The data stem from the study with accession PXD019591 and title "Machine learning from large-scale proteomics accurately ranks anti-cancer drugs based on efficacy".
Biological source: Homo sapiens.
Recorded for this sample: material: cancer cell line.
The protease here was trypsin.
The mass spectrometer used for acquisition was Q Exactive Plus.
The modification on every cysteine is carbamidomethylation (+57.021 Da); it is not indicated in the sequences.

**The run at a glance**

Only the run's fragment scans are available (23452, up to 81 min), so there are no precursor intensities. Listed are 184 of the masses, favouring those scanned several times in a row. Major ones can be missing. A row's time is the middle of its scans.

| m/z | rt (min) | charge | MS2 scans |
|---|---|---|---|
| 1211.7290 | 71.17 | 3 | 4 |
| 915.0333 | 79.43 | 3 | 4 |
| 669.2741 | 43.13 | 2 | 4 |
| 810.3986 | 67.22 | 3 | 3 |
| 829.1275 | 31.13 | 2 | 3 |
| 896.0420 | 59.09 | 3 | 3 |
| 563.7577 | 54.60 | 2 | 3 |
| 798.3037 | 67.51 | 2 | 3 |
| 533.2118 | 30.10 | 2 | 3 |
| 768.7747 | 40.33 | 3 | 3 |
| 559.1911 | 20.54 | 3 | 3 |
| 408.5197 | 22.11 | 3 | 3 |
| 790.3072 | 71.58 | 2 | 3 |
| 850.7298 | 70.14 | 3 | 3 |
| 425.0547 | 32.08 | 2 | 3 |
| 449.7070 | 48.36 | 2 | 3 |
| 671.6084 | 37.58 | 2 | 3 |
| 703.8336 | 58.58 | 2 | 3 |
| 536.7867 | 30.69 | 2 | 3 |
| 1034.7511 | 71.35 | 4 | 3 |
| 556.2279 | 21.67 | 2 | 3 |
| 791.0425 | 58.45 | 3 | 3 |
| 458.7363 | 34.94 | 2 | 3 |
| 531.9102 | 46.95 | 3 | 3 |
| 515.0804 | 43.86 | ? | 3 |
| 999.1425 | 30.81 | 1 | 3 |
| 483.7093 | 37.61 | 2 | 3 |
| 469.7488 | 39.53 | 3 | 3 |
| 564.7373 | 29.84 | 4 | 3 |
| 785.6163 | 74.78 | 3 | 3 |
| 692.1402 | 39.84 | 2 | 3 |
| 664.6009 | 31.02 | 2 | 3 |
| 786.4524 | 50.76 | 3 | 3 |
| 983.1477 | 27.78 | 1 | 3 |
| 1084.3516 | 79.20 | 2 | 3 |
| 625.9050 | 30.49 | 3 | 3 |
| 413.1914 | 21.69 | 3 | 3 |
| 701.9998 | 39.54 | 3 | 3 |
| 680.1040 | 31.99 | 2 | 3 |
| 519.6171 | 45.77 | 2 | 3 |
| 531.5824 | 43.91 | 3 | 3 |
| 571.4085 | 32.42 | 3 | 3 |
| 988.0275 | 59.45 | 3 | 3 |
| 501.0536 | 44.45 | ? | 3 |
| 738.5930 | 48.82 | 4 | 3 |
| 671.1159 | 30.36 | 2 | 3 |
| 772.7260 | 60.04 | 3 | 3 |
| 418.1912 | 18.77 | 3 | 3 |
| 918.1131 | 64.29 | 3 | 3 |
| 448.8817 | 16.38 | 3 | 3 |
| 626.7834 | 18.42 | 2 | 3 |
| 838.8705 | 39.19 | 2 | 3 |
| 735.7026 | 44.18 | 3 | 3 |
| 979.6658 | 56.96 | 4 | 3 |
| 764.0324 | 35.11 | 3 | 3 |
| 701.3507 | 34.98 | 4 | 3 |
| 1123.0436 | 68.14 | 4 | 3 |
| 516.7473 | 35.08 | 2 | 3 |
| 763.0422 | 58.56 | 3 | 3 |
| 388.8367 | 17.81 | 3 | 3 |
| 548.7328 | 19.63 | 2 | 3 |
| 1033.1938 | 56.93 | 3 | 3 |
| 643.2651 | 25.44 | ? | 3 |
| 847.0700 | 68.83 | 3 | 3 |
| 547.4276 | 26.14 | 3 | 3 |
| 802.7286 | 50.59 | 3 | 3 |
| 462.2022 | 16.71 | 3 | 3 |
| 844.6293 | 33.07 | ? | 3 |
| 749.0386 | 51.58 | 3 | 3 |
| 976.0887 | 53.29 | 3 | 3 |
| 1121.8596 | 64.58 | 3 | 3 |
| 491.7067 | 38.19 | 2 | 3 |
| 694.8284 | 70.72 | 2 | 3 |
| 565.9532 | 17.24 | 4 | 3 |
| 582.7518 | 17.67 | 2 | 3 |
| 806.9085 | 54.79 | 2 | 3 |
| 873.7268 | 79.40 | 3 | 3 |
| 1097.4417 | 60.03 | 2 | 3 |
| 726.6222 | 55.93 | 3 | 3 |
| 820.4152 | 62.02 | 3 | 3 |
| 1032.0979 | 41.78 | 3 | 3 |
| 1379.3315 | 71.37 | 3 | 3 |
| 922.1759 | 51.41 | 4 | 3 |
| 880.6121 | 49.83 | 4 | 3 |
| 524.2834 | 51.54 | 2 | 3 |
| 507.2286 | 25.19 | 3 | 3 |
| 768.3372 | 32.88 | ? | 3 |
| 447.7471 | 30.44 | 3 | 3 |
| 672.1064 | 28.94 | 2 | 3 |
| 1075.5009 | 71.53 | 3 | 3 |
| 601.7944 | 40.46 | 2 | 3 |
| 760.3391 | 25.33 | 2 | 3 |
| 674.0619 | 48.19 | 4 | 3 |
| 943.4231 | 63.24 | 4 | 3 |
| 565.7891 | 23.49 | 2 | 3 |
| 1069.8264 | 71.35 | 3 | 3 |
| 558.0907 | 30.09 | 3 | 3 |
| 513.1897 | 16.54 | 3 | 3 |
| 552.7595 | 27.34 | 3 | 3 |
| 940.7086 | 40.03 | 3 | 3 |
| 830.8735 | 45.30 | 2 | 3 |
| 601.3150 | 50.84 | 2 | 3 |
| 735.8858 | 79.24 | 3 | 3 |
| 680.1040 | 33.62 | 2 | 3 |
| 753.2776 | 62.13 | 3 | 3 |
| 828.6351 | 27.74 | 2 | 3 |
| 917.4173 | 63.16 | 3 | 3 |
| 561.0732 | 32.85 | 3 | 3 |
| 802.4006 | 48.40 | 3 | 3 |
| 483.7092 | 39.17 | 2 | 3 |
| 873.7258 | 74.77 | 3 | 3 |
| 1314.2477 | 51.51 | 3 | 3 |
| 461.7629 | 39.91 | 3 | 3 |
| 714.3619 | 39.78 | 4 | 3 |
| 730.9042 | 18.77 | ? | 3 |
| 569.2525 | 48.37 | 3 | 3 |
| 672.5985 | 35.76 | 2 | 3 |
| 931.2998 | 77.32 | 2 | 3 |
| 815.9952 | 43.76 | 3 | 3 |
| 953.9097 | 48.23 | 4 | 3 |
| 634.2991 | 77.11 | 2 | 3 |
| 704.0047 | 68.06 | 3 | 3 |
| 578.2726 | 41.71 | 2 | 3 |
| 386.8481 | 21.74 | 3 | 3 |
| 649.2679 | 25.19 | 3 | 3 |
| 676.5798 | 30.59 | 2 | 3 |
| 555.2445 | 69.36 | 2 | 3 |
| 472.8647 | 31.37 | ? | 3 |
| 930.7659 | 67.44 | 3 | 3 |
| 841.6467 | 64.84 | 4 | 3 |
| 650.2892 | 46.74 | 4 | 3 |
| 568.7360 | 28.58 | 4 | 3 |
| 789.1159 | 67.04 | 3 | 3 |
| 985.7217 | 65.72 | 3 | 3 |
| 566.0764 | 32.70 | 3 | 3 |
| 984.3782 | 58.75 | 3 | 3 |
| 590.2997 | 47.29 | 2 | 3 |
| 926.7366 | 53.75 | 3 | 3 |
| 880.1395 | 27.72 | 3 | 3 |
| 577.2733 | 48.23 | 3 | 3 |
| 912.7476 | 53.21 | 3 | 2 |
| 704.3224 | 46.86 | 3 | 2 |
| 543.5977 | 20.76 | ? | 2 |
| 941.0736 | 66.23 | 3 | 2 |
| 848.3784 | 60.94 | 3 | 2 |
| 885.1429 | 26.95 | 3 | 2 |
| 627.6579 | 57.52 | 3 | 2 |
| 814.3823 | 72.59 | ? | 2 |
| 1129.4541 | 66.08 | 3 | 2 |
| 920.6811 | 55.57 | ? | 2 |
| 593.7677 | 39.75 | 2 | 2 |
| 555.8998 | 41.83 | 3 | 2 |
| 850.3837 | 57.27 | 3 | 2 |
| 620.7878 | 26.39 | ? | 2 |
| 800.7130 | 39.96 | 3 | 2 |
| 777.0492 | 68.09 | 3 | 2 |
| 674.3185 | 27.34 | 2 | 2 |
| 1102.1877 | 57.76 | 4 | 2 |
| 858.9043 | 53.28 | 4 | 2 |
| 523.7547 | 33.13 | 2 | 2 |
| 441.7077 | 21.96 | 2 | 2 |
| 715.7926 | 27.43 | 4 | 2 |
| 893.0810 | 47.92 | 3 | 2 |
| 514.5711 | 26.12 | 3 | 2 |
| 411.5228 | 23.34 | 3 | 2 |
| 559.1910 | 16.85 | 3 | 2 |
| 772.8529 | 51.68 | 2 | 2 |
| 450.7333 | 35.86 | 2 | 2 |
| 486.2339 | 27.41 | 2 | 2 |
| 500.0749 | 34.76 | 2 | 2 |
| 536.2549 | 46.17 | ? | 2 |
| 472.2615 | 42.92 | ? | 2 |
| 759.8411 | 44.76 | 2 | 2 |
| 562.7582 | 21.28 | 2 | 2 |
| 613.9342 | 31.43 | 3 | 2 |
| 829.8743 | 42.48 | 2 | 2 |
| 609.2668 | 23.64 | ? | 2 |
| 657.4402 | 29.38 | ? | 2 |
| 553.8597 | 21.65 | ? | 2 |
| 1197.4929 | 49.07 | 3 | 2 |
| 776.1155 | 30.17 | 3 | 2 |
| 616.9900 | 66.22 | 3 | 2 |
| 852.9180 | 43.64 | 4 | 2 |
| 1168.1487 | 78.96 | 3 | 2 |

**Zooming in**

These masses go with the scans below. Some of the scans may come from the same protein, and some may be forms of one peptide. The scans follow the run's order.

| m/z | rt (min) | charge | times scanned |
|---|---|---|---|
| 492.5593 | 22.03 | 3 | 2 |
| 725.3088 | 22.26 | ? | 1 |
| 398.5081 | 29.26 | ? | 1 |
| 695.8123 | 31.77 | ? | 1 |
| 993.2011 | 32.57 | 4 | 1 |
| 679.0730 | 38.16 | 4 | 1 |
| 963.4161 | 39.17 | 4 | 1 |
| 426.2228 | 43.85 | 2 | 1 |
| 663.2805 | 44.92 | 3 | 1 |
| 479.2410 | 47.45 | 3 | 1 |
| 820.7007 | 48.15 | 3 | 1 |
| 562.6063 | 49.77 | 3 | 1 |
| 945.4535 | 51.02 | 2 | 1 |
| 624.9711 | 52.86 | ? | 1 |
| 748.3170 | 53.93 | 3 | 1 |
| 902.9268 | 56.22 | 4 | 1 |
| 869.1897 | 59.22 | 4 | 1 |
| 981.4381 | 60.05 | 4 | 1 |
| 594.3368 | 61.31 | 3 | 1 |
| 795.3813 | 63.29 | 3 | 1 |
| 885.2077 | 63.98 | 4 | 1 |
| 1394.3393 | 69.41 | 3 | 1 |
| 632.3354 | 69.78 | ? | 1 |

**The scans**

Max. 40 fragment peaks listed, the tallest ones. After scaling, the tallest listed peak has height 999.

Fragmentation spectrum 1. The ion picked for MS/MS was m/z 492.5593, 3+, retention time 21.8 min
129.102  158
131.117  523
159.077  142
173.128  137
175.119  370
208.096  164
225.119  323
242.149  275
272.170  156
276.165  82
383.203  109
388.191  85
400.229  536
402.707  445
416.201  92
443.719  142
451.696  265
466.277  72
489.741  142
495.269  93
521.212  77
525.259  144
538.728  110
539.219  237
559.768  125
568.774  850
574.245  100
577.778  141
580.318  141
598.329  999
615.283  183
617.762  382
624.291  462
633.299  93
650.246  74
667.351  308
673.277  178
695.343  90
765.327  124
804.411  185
Interpreted peaks: no ion series assigned
Proposed peptide: unassigned

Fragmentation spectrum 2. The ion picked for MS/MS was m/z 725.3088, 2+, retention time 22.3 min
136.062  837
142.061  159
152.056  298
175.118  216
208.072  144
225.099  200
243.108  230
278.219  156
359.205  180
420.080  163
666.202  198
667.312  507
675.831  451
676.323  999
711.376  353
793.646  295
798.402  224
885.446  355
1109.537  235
Interpreted peaks:
175.118  y1
359.205  y3
243.108  b2
711.376  y7-H3PO4
798.402  y8-H3PO4
885.446  y9-H3PO4
1109.537  y11-H3PO4
225.099  b2-H2O
676.323  p-H3PO4++
Proposed peptide: NQSHSSPSVS[Phospho]PSR
Estimated confidence: 70%
Other contenders: NQSHSSPS[Phospho]VSPSR (20%)
From: E3 ubiquitin-protein ligase RBBP6 (RBBP6, Q7Z6E9)

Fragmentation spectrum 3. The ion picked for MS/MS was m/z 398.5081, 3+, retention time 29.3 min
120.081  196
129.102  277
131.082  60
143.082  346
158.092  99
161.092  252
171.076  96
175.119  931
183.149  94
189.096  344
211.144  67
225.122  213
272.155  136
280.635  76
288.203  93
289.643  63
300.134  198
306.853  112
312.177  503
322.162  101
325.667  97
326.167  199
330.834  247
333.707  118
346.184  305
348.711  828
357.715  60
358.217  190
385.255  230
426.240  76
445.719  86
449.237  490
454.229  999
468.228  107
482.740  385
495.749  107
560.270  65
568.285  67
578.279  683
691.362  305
Interpreted peaks:
175.119  y1
312.177  y2
449.237  y3
225.122  y3++
578.279  y4
289.643  y4++
691.362  y5
346.184  y5++
158.092  y1-NH3
560.270  y4-H2O
280.635  y4-H2O++
454.229  y7-H3PO4++
171.076  b2-H2O
161.092  a2
120.081  imm F
Proposed peptide: STS[Phospho]FIEHHR
Estimated confidence: 90%
From: Zinc finger protein 90 homolog (ZFP90, Q8TF47)

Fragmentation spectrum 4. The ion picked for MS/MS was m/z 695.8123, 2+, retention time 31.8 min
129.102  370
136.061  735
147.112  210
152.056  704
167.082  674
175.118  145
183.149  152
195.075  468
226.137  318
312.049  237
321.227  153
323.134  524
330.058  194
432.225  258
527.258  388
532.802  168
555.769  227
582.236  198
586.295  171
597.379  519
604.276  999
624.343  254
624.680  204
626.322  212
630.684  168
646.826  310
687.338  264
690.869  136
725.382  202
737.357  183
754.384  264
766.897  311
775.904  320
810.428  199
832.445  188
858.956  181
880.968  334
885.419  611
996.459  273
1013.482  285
Interpreted peaks:
147.112  y1
527.258  y4
626.322  y5
754.384  y6
885.419  y7
1013.482  y8
555.769  y9++
129.102  y1-H2O
737.357  y6-NH3
996.459  y8-NH3
646.826  p-H3PO4++
Proposed peptide: LS[Phospho]PQMQVHQDK
Estimated confidence: 99%
From: Nucleosome-remodeling factor subunit BPTF (BPTF, Q12830)

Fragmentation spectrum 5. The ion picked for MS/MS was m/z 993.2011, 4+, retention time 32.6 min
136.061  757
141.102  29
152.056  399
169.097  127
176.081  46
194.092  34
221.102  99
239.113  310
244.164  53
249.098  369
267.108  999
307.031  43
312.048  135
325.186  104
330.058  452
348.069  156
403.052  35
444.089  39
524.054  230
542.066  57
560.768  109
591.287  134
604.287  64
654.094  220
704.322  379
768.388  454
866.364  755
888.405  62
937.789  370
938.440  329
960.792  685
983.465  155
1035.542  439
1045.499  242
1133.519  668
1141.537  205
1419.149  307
Interpreted peaks:
244.164  y2
866.364  y8
1133.519  y11
267.108  b2
591.287  b5
983.465  b9
560.768  b10++
604.287  b11++
704.322  b13++
888.405  b17++
1419.149  b29++
768.388  y8-H3PO4
1035.542  y11-H3PO4
249.098  b2-H2O
239.113  a2
141.102  internal PA-CO
169.097  internal PA
325.186  internal PVQ
Proposed peptide: HEPVQPSAHHSAEPAEAGKAETSEGSGSAPAVPEASAS[Phospho]PK
Estimated confidence: 70%
Other contenders: HEPVQPSAHHSAEPAEAGKAETSEGSGSAPAVPEAS[Phospho]ASPK (20%)
From: Methyl-CpG-binding protein 2 (MECP2, P51608)

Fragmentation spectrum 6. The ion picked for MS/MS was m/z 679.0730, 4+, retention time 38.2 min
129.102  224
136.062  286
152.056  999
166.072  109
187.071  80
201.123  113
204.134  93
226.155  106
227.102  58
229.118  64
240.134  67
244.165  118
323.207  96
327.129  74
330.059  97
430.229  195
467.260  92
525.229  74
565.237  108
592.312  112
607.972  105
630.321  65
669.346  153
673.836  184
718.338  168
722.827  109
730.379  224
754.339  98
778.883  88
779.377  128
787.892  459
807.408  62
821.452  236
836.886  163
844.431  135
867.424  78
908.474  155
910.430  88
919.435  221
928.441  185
Interpreted peaks:
204.134  y2
430.229  y4
919.435  y8
722.827  y13++
779.377  y14++
836.886  y15++
928.441  b10
129.102  y1-H2O
821.452  y8-H3PO4
908.474  y9-H3PO4
630.321  y12-H3PO4++
673.836  y13-H3PO4++
730.379  y14-H3PO4++
787.892  y15-H3PO4++
844.431  y16-H3PO4++
240.134  b2-H2O
910.430  b10-H2O
187.071  internal GE
201.123  internal LS
226.155  internal PK
227.102  internal PE
229.118  internal LD
323.207  internal PPK
Proposed peptide: EKGPTTGEGALDLSDVHSPPKS[Phospho]PEGK
Estimated confidence: 90%
From: Centrosomal protein 43 (CEP43, O95684)

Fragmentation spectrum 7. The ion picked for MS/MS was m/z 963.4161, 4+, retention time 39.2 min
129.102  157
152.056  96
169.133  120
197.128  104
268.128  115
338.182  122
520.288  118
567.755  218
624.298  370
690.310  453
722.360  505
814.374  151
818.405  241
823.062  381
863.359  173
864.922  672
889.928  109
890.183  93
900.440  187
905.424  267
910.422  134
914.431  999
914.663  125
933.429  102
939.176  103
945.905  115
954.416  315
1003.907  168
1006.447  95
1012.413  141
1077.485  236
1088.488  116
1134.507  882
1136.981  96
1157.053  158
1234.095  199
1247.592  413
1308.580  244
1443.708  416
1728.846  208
Interpreted peaks:
690.310  y6
818.405  y7
933.429  y8
1077.485  y10
1134.507  y11
567.755  y11++
1247.592  y12
624.298  y12++
1443.708  y14
722.360  y14++
1728.846  y17
864.922  y17++
900.440  y18++
1157.053  y24++
1234.095  y26++
823.062  y26+++
129.102  y1-H2O
1308.580  y27-H2O++
169.133  internal PV-CO
197.128  internal PV
Proposed peptide: KTSIKS[Phospho]HMS[Phospho]GS[Phospho]PGPGGSNTAPSTPVIGGSDKPGMEEK
Estimated confidence: 20%
Other contenders: KTS[Phospho]IKSHMS[Phospho]GS[Phospho]PGPGGSNTAPSTPVIGGSDKPGMEEK (15%); KTS[Phospho]IKS[Phospho]HMSGS[Phospho]PGPGGSNTAPSTPVIGGSDKPGMEEK (15%); KT[Phospho]SIKSHMS[Phospho]GS[Phospho]PGPGGSNTAPSTPVIGGSDKPGMEEK (10%)
From: Extended synaptotagmin-2 (ESYT2, A0FGR8), if the peptide is right

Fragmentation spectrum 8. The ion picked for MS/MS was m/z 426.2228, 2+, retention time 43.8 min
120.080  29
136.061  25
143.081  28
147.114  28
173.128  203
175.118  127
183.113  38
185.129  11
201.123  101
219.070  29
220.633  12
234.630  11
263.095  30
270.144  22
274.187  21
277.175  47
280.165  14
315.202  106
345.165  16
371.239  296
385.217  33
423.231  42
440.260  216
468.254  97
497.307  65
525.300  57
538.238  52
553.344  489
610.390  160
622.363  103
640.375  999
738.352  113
Interpreted peaks:
175.118  y1
274.187  y2
371.239  y3
538.238  y4
738.352  y6
201.123  b2
440.260  y4-H3PO4
220.633  y4-H3PO4++
553.344  y5-H3PO4
277.175  y5-H3PO4++
640.375  y6-H3PO4
183.113  b2-H2O
173.128  a2
Proposed peptide: ISLS[Phospho]PVR
Estimated confidence: 50%
Other contenders: LSLS[Phospho]PVR (50%)
From: Ubinuclein-2 (UBN2, Q6ZU65) (or a close relative)

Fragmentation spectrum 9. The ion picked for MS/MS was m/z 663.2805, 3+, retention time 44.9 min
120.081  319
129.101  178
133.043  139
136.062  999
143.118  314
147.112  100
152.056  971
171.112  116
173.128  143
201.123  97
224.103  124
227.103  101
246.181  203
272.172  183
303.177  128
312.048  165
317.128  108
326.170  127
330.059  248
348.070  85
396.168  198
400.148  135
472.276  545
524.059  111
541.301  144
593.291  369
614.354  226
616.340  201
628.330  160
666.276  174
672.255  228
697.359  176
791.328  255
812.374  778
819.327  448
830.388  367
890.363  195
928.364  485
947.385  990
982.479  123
Interpreted peaks:
147.112  y1
246.181  y2
472.276  y4
928.364  y8
400.148  b3
672.255  b7
819.327  b8
890.363  b9
947.385  b10
129.101  y1-H2O
541.301  y5-H3PO4
628.330  y6-H3PO4
830.388  y8-H3PO4
666.276  b14-H2O++
791.328  a8
143.118  internal GI-CO
171.112  internal GI
227.103  internal PE
326.170  internal PEV
120.081  imm F
Proposed peptide: MMHGGTGFAGIDSSS[Phospho]PEVK
Estimated confidence: 85%
Other contenders: MMHGGTGFAGIDSS[Phospho]SPEVK (10%)
From: Poly(rC)-binding protein 1 (PCBP1, Q15365)

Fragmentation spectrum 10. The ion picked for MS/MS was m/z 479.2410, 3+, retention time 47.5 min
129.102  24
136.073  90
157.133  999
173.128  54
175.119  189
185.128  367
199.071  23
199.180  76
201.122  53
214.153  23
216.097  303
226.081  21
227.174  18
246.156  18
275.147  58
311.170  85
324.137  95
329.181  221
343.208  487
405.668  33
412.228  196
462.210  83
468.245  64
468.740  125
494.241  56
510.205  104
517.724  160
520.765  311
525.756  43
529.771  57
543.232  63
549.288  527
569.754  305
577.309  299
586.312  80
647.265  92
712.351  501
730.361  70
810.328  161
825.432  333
Interpreted peaks:
175.119  y1
246.156  y2
343.208  y3
510.205  y4
647.265  y5
324.137  y5++
810.328  y6
405.668  y6++
462.210  y7++
569.754  y9++
185.128  b2
412.228  y4-H3PO4
549.288  y5-H3PO4
275.147  y5-H3PO4++
712.351  y6-H3PO4
825.432  y7-H3PO4
517.724  y8-NH3++
520.765  y9-H3PO4++
577.309  y10-H3PO4++
157.133  a2
173.128  internal LS-CO
199.180  internal LL-CO
201.122  internal LS
216.097  internal SQ
227.174  internal LL
311.170  internal LSQ-H2O
329.181  internal LSQ
136.073  imm Y
Proposed peptide: ALLSQLYHS[Phospho]PAR
Estimated confidence: 99%
From: ELAV-like protein 1 (ELAVL1, Q15717)

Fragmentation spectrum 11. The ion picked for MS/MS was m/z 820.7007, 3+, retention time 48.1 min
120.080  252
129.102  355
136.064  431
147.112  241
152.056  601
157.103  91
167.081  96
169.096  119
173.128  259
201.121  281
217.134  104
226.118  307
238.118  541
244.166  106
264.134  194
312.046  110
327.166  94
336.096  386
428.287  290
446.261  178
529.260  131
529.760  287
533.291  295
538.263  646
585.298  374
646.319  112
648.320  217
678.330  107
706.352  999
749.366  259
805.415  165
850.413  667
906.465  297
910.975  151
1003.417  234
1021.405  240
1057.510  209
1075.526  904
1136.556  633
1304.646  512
Interpreted peaks:
147.112  y1
446.261  y4
533.291  y5
648.320  y6
749.366  y7
850.413  y8
1075.526  y10
538.263  y10++
201.121  b2
129.102  y1-H2O
1057.510  y10-H2O
529.260  y10-H2O++
529.760  y10-NH3++
646.319  b6-H3PO4
173.128  a2
327.166  internal PQT
120.080  imm F
Proposed peptide: SLFTS[Phospho]QPSGEAEAPQTTDSPTTK
Estimated confidence: 45%
Other contenders: SLFT[Phospho]SQPSGEAEAPQTTDSPTTK (20%); SLFTSQPS[Phospho]GEAEAPQTTDSPTTK (20%)
From: Inactive tyrosine-protein kinase PEAK1 (PEAK1, Q9H792)

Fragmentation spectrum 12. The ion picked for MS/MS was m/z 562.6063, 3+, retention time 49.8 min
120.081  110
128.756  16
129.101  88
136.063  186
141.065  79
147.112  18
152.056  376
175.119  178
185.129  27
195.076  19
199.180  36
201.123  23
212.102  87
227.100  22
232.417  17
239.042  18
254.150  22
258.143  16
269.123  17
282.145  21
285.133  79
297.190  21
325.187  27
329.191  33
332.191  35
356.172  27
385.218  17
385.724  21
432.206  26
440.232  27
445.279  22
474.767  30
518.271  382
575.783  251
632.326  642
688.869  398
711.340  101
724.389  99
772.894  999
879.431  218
Interpreted peaks:
175.119  y1
711.340  y5
356.172  y5++
879.431  y7
518.271  y8++
575.783  y9++
632.326  y10++
688.869  y11++
724.389  y12++
239.042  b2
141.065  b2-H3PO4
212.102  b3-H3PO4
325.187  b4-H3PO4
185.129  internal AL
385.218  internal IDR
120.081  imm F
Proposed peptide: AS[Phospho]ALIDRPAPYFER
Estimated confidence: 99%
From: Band 4.1-like protein 3 (EPB41L3, Q9Y2J2)

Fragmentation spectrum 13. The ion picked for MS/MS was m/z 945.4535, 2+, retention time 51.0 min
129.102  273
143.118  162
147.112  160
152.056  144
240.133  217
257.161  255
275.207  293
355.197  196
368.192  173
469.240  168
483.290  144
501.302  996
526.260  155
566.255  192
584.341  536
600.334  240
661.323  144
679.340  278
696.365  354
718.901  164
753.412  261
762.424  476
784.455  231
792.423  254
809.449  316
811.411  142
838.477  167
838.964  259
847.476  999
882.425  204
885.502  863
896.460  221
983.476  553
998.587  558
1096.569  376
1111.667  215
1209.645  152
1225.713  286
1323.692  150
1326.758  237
Interpreted peaks:
147.112  y1
275.207  y2
501.302  y4
882.425  y7
983.476  y8
1096.569  y9
1209.645  y10
1323.692  y11
129.102  y1-H2O
483.290  y4-H2O
584.341  y5-H3PO4
784.455  y7-H3PO4
885.502  y8-H3PO4
998.587  y9-H3PO4
1111.667  y10-H3PO4
1225.713  y11-H3PO4
1326.758  y12-H3PO4
811.411  y14-H3PO4++
240.133  b3-H3PO4
368.192  b4-H3PO4
469.240  b5-H3PO4
696.365  b7-H3PO4
809.449  b8-H3PO4
143.118  a2
896.460  p-H3PO4++
355.197  internal PEK
Proposed peptide: GIS[Phospho]QTNLITTVT[Phospho]PEKK
Estimated confidence: 98%
From: Band 4.1-like protein 3 (EPB41L3, Q9Y2J2)

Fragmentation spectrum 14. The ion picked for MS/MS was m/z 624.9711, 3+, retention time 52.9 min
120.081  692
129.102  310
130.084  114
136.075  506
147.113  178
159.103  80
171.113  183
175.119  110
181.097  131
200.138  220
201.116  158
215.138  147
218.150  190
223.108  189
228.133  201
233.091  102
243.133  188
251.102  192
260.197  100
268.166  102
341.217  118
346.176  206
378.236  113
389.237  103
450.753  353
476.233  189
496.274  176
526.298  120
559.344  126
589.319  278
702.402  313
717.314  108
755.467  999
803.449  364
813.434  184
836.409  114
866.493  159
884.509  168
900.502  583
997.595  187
Interpreted peaks:
147.113  y1
218.150  y2
476.233  y4
589.319  y5
702.402  y6
803.449  y7
900.502  y8
450.753  y8++
129.102  y1-H2O
130.084  y1-NH3
200.138  y2-H2O
346.176  internal TFP
120.081  imm F
Proposed peptide: VSKNS[Phospho]ETFPTILEEAK
Estimated confidence: 40%
Other contenders: VS[Phospho]KNSETFPTILEEAK (30%); VSKNSET[Phospho]FPTILEEAK (20%)
From: Protein diaphanous homolog 1 (DIAPH1, O60610)

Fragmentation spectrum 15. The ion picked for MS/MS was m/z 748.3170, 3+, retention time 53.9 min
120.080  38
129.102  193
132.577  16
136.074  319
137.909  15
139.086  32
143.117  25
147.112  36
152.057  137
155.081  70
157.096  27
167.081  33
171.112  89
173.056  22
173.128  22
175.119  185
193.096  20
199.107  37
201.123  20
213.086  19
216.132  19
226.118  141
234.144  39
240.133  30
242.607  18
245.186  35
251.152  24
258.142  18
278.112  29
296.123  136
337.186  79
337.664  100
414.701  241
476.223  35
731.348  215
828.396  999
Interpreted peaks:
175.119  y1
476.223  y3
337.664  y5++
731.348  y6
828.396  y7
414.701  y7++
129.102  internal VG-CO
155.081  internal PG
157.096  internal VG
171.112  internal PT-CO
199.107  internal PT
278.112  internal GYG
136.074  imm Y
Proposed peptide: AENNSEVGAS[Phospho]GYGVPGPTWDR
Estimated confidence: 40%
Other contenders: AENNS[Phospho]EVGASGYGVPGPTWDR (30%); AENNSEVGASGY[Phospho]GVPGPTWDR (25%)
From: ATP-dependent RNA helicase A (DHX9, Q08211)

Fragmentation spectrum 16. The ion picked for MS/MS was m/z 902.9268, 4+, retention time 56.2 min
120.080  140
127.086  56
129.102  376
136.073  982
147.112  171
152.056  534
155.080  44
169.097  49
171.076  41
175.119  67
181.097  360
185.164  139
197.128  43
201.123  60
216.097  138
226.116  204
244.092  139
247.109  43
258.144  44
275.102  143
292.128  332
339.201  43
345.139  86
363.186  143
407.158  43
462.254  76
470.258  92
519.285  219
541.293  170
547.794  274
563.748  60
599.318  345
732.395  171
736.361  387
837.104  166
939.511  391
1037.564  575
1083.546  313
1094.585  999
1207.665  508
Interpreted peaks:
147.112  y1
363.186  y3
462.254  y4
599.318  y5
1037.564  y9
519.285  y9++
1094.585  y10
547.794  y10++
1207.665  y11
292.128  b2
407.158  b3
129.102  y1-H2O
258.144  y2-H2O
275.102  b2-NH3
127.086  internal GP-CO
155.080  internal GP
216.097  internal TN
226.116  internal PQ
244.092  internal QD
339.201  internal PQI
345.139  internal TNE
Proposed peptide: YQDEDTPPQEHIS[Phospho]PQITNEVIGPELVHVSEK
Estimated confidence: 45%
Other contenders: YQDEDT[Phospho]PPQEHISPQITNEVIGPELVHVSEK (40%); YQDEDTPPQEHISPQIT[Phospho]NEVIGPELVHVSEK (5%)
From: Isoform 2 of Disks large homolog 1 (DLG1, Q12959-2) (or a close relative)

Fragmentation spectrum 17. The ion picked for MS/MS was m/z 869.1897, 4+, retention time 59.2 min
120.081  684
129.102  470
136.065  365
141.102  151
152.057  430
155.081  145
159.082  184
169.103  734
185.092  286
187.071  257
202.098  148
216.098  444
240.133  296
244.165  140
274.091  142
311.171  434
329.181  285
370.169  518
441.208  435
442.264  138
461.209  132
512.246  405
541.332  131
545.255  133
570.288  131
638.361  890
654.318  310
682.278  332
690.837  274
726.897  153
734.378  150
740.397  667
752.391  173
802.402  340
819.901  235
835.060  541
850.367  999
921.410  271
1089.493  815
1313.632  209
Interpreted peaks:
244.165  y2
682.278  y6
850.367  y8
921.410  y9
461.209  y9++
1089.493  y11
545.255  y11++
216.098  b2
329.181  b3
442.264  b4
541.332  b5
129.102  y1-H2O
752.391  y8-H3PO4
311.171  b3-H2O
240.133  internal APA
570.288  internal PVNSTA
120.081  imm F
Proposed peptide: SQLLVKPISADQMFVSAPVNSTAPAAPAPSSS[Phospho]PK
Estimated confidence: 60%
Other contenders: SQLLVKPISADQMFVSAPVNSTAPAAPAPSS[Phospho]SPK (15%); SQLLVKPISADQMFVSAPVNSTAPAAPAPS[Phospho]SSPK (15%)
From: Zinc finger protein 592 (ZNF592, Q92610)

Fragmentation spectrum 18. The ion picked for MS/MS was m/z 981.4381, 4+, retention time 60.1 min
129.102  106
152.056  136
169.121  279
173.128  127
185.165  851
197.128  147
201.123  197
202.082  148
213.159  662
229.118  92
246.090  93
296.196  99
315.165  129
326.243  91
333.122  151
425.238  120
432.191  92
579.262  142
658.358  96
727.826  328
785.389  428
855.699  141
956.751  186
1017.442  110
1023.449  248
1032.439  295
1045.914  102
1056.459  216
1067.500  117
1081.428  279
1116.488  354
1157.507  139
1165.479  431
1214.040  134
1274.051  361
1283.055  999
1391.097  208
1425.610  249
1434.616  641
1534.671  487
Interpreted peaks:
785.389  y6
1157.507  y9
579.262  y9++
213.159  b2
326.243  b3
658.358  b6
129.102  y1-H2O
727.826  y12-H3PO4++
1283.055  y22-H3PO4++
1391.097  y24-H3PO4++
1434.616  y25-H3PO4++
1534.671  y27-H3PO4++
185.165  a2
173.128  internal LS-CO
201.123  internal LS
202.082  internal SN
229.118  internal DI
246.090  internal NM
315.165  internal LSN
333.122  internal SNM
432.191  internal SNMV
Proposed peptide: VILSNMVSISSEPFGHLVDDDDIS[Phospho]DQEDHRSEEK
Estimated confidence: 85%
From: EARP and GARP complex-interacting protein 1 (EIPR1, Q53HC9)

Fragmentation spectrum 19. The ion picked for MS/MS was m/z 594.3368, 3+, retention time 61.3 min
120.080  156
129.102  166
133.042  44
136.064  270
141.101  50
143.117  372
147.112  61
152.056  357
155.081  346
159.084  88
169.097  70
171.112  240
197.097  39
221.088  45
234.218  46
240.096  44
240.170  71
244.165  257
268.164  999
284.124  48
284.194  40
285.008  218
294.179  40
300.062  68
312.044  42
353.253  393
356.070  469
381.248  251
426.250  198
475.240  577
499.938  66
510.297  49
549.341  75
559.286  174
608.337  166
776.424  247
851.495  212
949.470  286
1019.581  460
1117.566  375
Interpreted peaks:
147.112  y1
244.165  y2
949.470  y8
475.240  y8++
1117.566  y10
559.286  y10++
499.938  y14+++
171.112  b2
284.194  b3
381.248  b4
129.102  y1-H2O
851.495  y8-H3PO4
426.250  y8-H3PO4++
1019.581  y10-H3PO4
510.297  y10-H3PO4++
143.117  a2
353.253  a4
141.101  internal PA-CO
155.081  internal PG
169.097  internal PA
268.164  internal LPG
284.124  internal PAD
549.341  internal PGLLPA
Proposed peptide: GLLPGLLPAPADKLT[Phospho]PK
Estimated confidence: 90%
From: Enhancer of mRNA-decapping protein 4 (EDC4, Q6P2E9)

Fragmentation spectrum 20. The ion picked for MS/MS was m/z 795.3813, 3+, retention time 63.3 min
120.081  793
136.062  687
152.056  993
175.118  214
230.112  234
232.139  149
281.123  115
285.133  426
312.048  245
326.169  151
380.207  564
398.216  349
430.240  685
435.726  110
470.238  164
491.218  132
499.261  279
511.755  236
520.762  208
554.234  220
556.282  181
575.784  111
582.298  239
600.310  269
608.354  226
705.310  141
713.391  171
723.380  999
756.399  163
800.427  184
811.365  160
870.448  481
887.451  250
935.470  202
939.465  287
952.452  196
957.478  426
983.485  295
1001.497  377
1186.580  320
Interpreted peaks:
175.118  y1
232.139  y2
430.240  y4
811.365  y7
285.133  b2
398.216  b3
608.354  b5
723.380  b6
870.448  b7
435.726  b7++
957.478  b8
1186.580  b10
499.261  y5-H3PO4
600.310  y6-H3PO4
713.391  y7-H3PO4
800.427  y8-H3PO4
887.451  y9-H3PO4
1001.497  y10-H3PO4
380.207  b3-H2O
939.465  b8-H2O
470.238  b8-H2O++
520.762  b9-H2O++
230.112  internal TQ
326.169  internal PLD
120.081  imm F
Proposed peptide: HFLPLDFSTQVNSSLTS[Phospho]PTGR
Estimated confidence: 98%
From: Retinoic acid receptor RXR-alpha (RXRA, P19793)

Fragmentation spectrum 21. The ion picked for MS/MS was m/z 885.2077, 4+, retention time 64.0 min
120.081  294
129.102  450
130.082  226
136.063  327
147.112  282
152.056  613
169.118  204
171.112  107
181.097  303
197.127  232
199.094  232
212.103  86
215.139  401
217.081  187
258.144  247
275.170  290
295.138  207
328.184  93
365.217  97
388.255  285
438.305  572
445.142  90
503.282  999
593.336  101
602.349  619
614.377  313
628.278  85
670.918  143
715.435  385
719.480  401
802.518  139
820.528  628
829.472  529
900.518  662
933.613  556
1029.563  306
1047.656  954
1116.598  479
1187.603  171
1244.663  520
Interpreted peaks:
147.112  y1
275.170  y2
388.255  y3
503.282  y4
602.349  y5
715.435  y6
829.472  y7
900.518  y8
1029.563  y9
1116.598  y10
1244.663  y12
438.305  b4
719.480  b7
820.528  b8
933.613  b9
1047.656  b10
129.102  y1-H2O
258.144  y2-NH3
802.518  b8-H2O
614.377  b12-H3PO4++
670.918  b13-H3PO4++
197.127  internal PV
212.103  internal NP
215.139  internal LT
217.081  internal SE
328.184  internal LVD
Proposed peptide: KPVLPALTINPT[Phospho]IAEGPSPTSEGASEANLVDLQK
Estimated confidence: 75%
Other contenders: KPVLPALTINPTIAEGPS[Phospho]PTSEGASEANLVDLQK (20%)
From: Dual specificity mitogen-activated protein kinase kinase 2 (MAP2K2, P36507)

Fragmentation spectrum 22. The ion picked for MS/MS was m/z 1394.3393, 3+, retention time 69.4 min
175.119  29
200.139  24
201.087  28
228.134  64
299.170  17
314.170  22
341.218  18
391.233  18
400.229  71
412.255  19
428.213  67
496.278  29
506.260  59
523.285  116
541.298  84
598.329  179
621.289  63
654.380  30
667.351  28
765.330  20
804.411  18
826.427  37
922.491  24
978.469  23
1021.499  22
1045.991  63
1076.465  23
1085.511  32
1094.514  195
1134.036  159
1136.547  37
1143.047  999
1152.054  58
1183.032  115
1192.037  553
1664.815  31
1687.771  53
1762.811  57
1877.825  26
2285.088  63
Interpreted peaks:
175.119  y1
400.229  y3
598.329  y5
765.330  y6
1877.825  y16
1192.037  y21++
201.087  b2
314.170  b3
428.213  b4
541.298  b5
654.380  b6
826.427  b8
667.351  y6-H3PO4
804.411  y7-H3PO4
978.469  y9-H3PO4
1136.547  y11-H3PO4
1664.815  y15-H3PO4
1045.991  y19-H3PO4++
1094.514  y20-H3PO4++
2285.088  y21-H3PO4
1143.047  y21-H3PO4++
1183.032  y21-H2O++
523.285  b5-H2O
922.491  b9-NH3
200.139  internal LN-CO
228.134  internal LN
299.170  internal ALN
341.218  internal LNI
391.233  internal PVPP
412.255  internal ALNI
506.260  internal PPPVD
621.289  internal PPPVDD
Proposed peptide: EALNIIGDISTSTVSTPVPPPVDDTWLQSASSHS[Phospho]PTPQR
Estimated confidence: 90%
From: Dynamin-2 (DNM2, P50570)

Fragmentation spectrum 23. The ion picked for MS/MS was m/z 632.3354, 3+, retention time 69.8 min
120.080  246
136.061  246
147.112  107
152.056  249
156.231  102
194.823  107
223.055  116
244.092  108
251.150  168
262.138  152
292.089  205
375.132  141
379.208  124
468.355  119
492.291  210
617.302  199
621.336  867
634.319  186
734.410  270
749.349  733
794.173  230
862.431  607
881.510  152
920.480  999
Interpreted peaks:
147.112  y1
262.138  y2
634.319  y5
749.349  y6
862.431  y7
251.150  b2
379.208  b3
492.291  b4
621.336  b5
734.410  b6
920.480  b8
617.302  y5-NH3
244.092  internal DQ
375.132  internal DQM
Proposed peptide: HLQIEIEGLIDQMIDK
Estimated confidence: 99%
From: Protein diaphanous homolog 1 (DIAPH1, O60610)

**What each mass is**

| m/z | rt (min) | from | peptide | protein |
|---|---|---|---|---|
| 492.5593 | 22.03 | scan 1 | no label | - |
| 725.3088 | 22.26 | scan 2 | NQSHSSPSVS[Phospho]PSR (site uncertain) | RBBP6 |
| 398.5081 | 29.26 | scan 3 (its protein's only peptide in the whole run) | STS[Phospho]FIEHHR | ZFP90 (rests on one peptide) |
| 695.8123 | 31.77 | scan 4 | LS[Phospho]PQMQVHQDK | BPTF |
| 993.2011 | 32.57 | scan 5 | HEPVQPSAHHSAEPAEAGKAETSEGSGSAPAVPEASAS[Phospho]PK (site uncertain) | MECP2 |
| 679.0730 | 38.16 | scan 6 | EKGPTTGEGALDLSDVHSPPKS[Phospho]PEGK | CEP43 |
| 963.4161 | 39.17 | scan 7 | KTSIKS[Phospho]HMS[Phospho]GS[Phospho]PGPGGSNTAPSTPVIGGSDKPGMEEK (only a guess) | ESYT2, if the peptide is right |
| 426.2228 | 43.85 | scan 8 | ISLS[Phospho]PVR (I or L uncertain) | UBN2 (or a close relative) |
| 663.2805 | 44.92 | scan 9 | MMHGGTGFAGIDSSS[Phospho]PEVK (site uncertain) | PCBP1 |
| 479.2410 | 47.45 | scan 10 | ALLSQLYHS[Phospho]PAR | ELAVL1 |
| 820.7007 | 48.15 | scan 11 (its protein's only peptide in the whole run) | SLFTS[Phospho]QPSGEAEAPQTTDSPTTK (site uncertain) | PEAK1 (rests on one peptide) |
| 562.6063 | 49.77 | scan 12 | AS[Phospho]ALIDRPAPYFER | EPB41L3 |
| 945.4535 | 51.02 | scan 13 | GIS[Phospho]QTNLITTVT[Phospho]PEKK | EPB41L3 |
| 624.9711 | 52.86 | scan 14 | VSKNS[Phospho]ETFPTILEEAK (site uncertain) | DIAPH1 |
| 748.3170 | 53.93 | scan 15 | AENNSEVGAS[Phospho]GYGVPGPTWDR (site uncertain) | DHX9 |
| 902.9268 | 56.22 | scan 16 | YQDEDTPPQEHIS[Phospho]PQITNEVIGPELVHVSEK (site uncertain) | DLG1 (or a close relative) |
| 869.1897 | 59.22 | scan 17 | SQLLVKPISADQMFVSAPVNSTAPAAPAPSSS[Phospho]PK (site uncertain) | ZNF592 |
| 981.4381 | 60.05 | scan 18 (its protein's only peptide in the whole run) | VILSNMVSISSEPFGHLVDDDDIS[Phospho]DQEDHRSEEK | EIPR1 (rests on one peptide) |
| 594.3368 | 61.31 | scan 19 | GLLPGLLPAPADKLT[Phospho]PK | EDC4 |
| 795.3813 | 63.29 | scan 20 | HFLPLDFSTQVNSSLTS[Phospho]PTGR | RXRA |
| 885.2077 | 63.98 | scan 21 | KPVLPALTINPT[Phospho]IAEGPSPTSEGASEANLVDLQK (site uncertain) | MAP2K2 |
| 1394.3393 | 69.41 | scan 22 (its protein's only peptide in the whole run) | EALNIIGDISTSTVSTPVPPPVDDTWLQSASSHS[Phospho]PTPQR | DNM2 (rests on one peptide) |
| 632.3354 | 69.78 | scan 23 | HLQIEIEGLIDQMIDK | DIAPH1 |

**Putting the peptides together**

- Scans 12 and 13: 2 peptides of Band 4.1-like protein 3 (EPB41L3, Q9Y2J2). These scans cover residues 419-432 and 458-473 of its 1087 residues.
- Scans 14 and 23: 2 peptides of Protein diaphanous homolog 1 (DIAPH1, O60610). These scans cover residues 456-471 and 1250-1265 of its 1272 residues.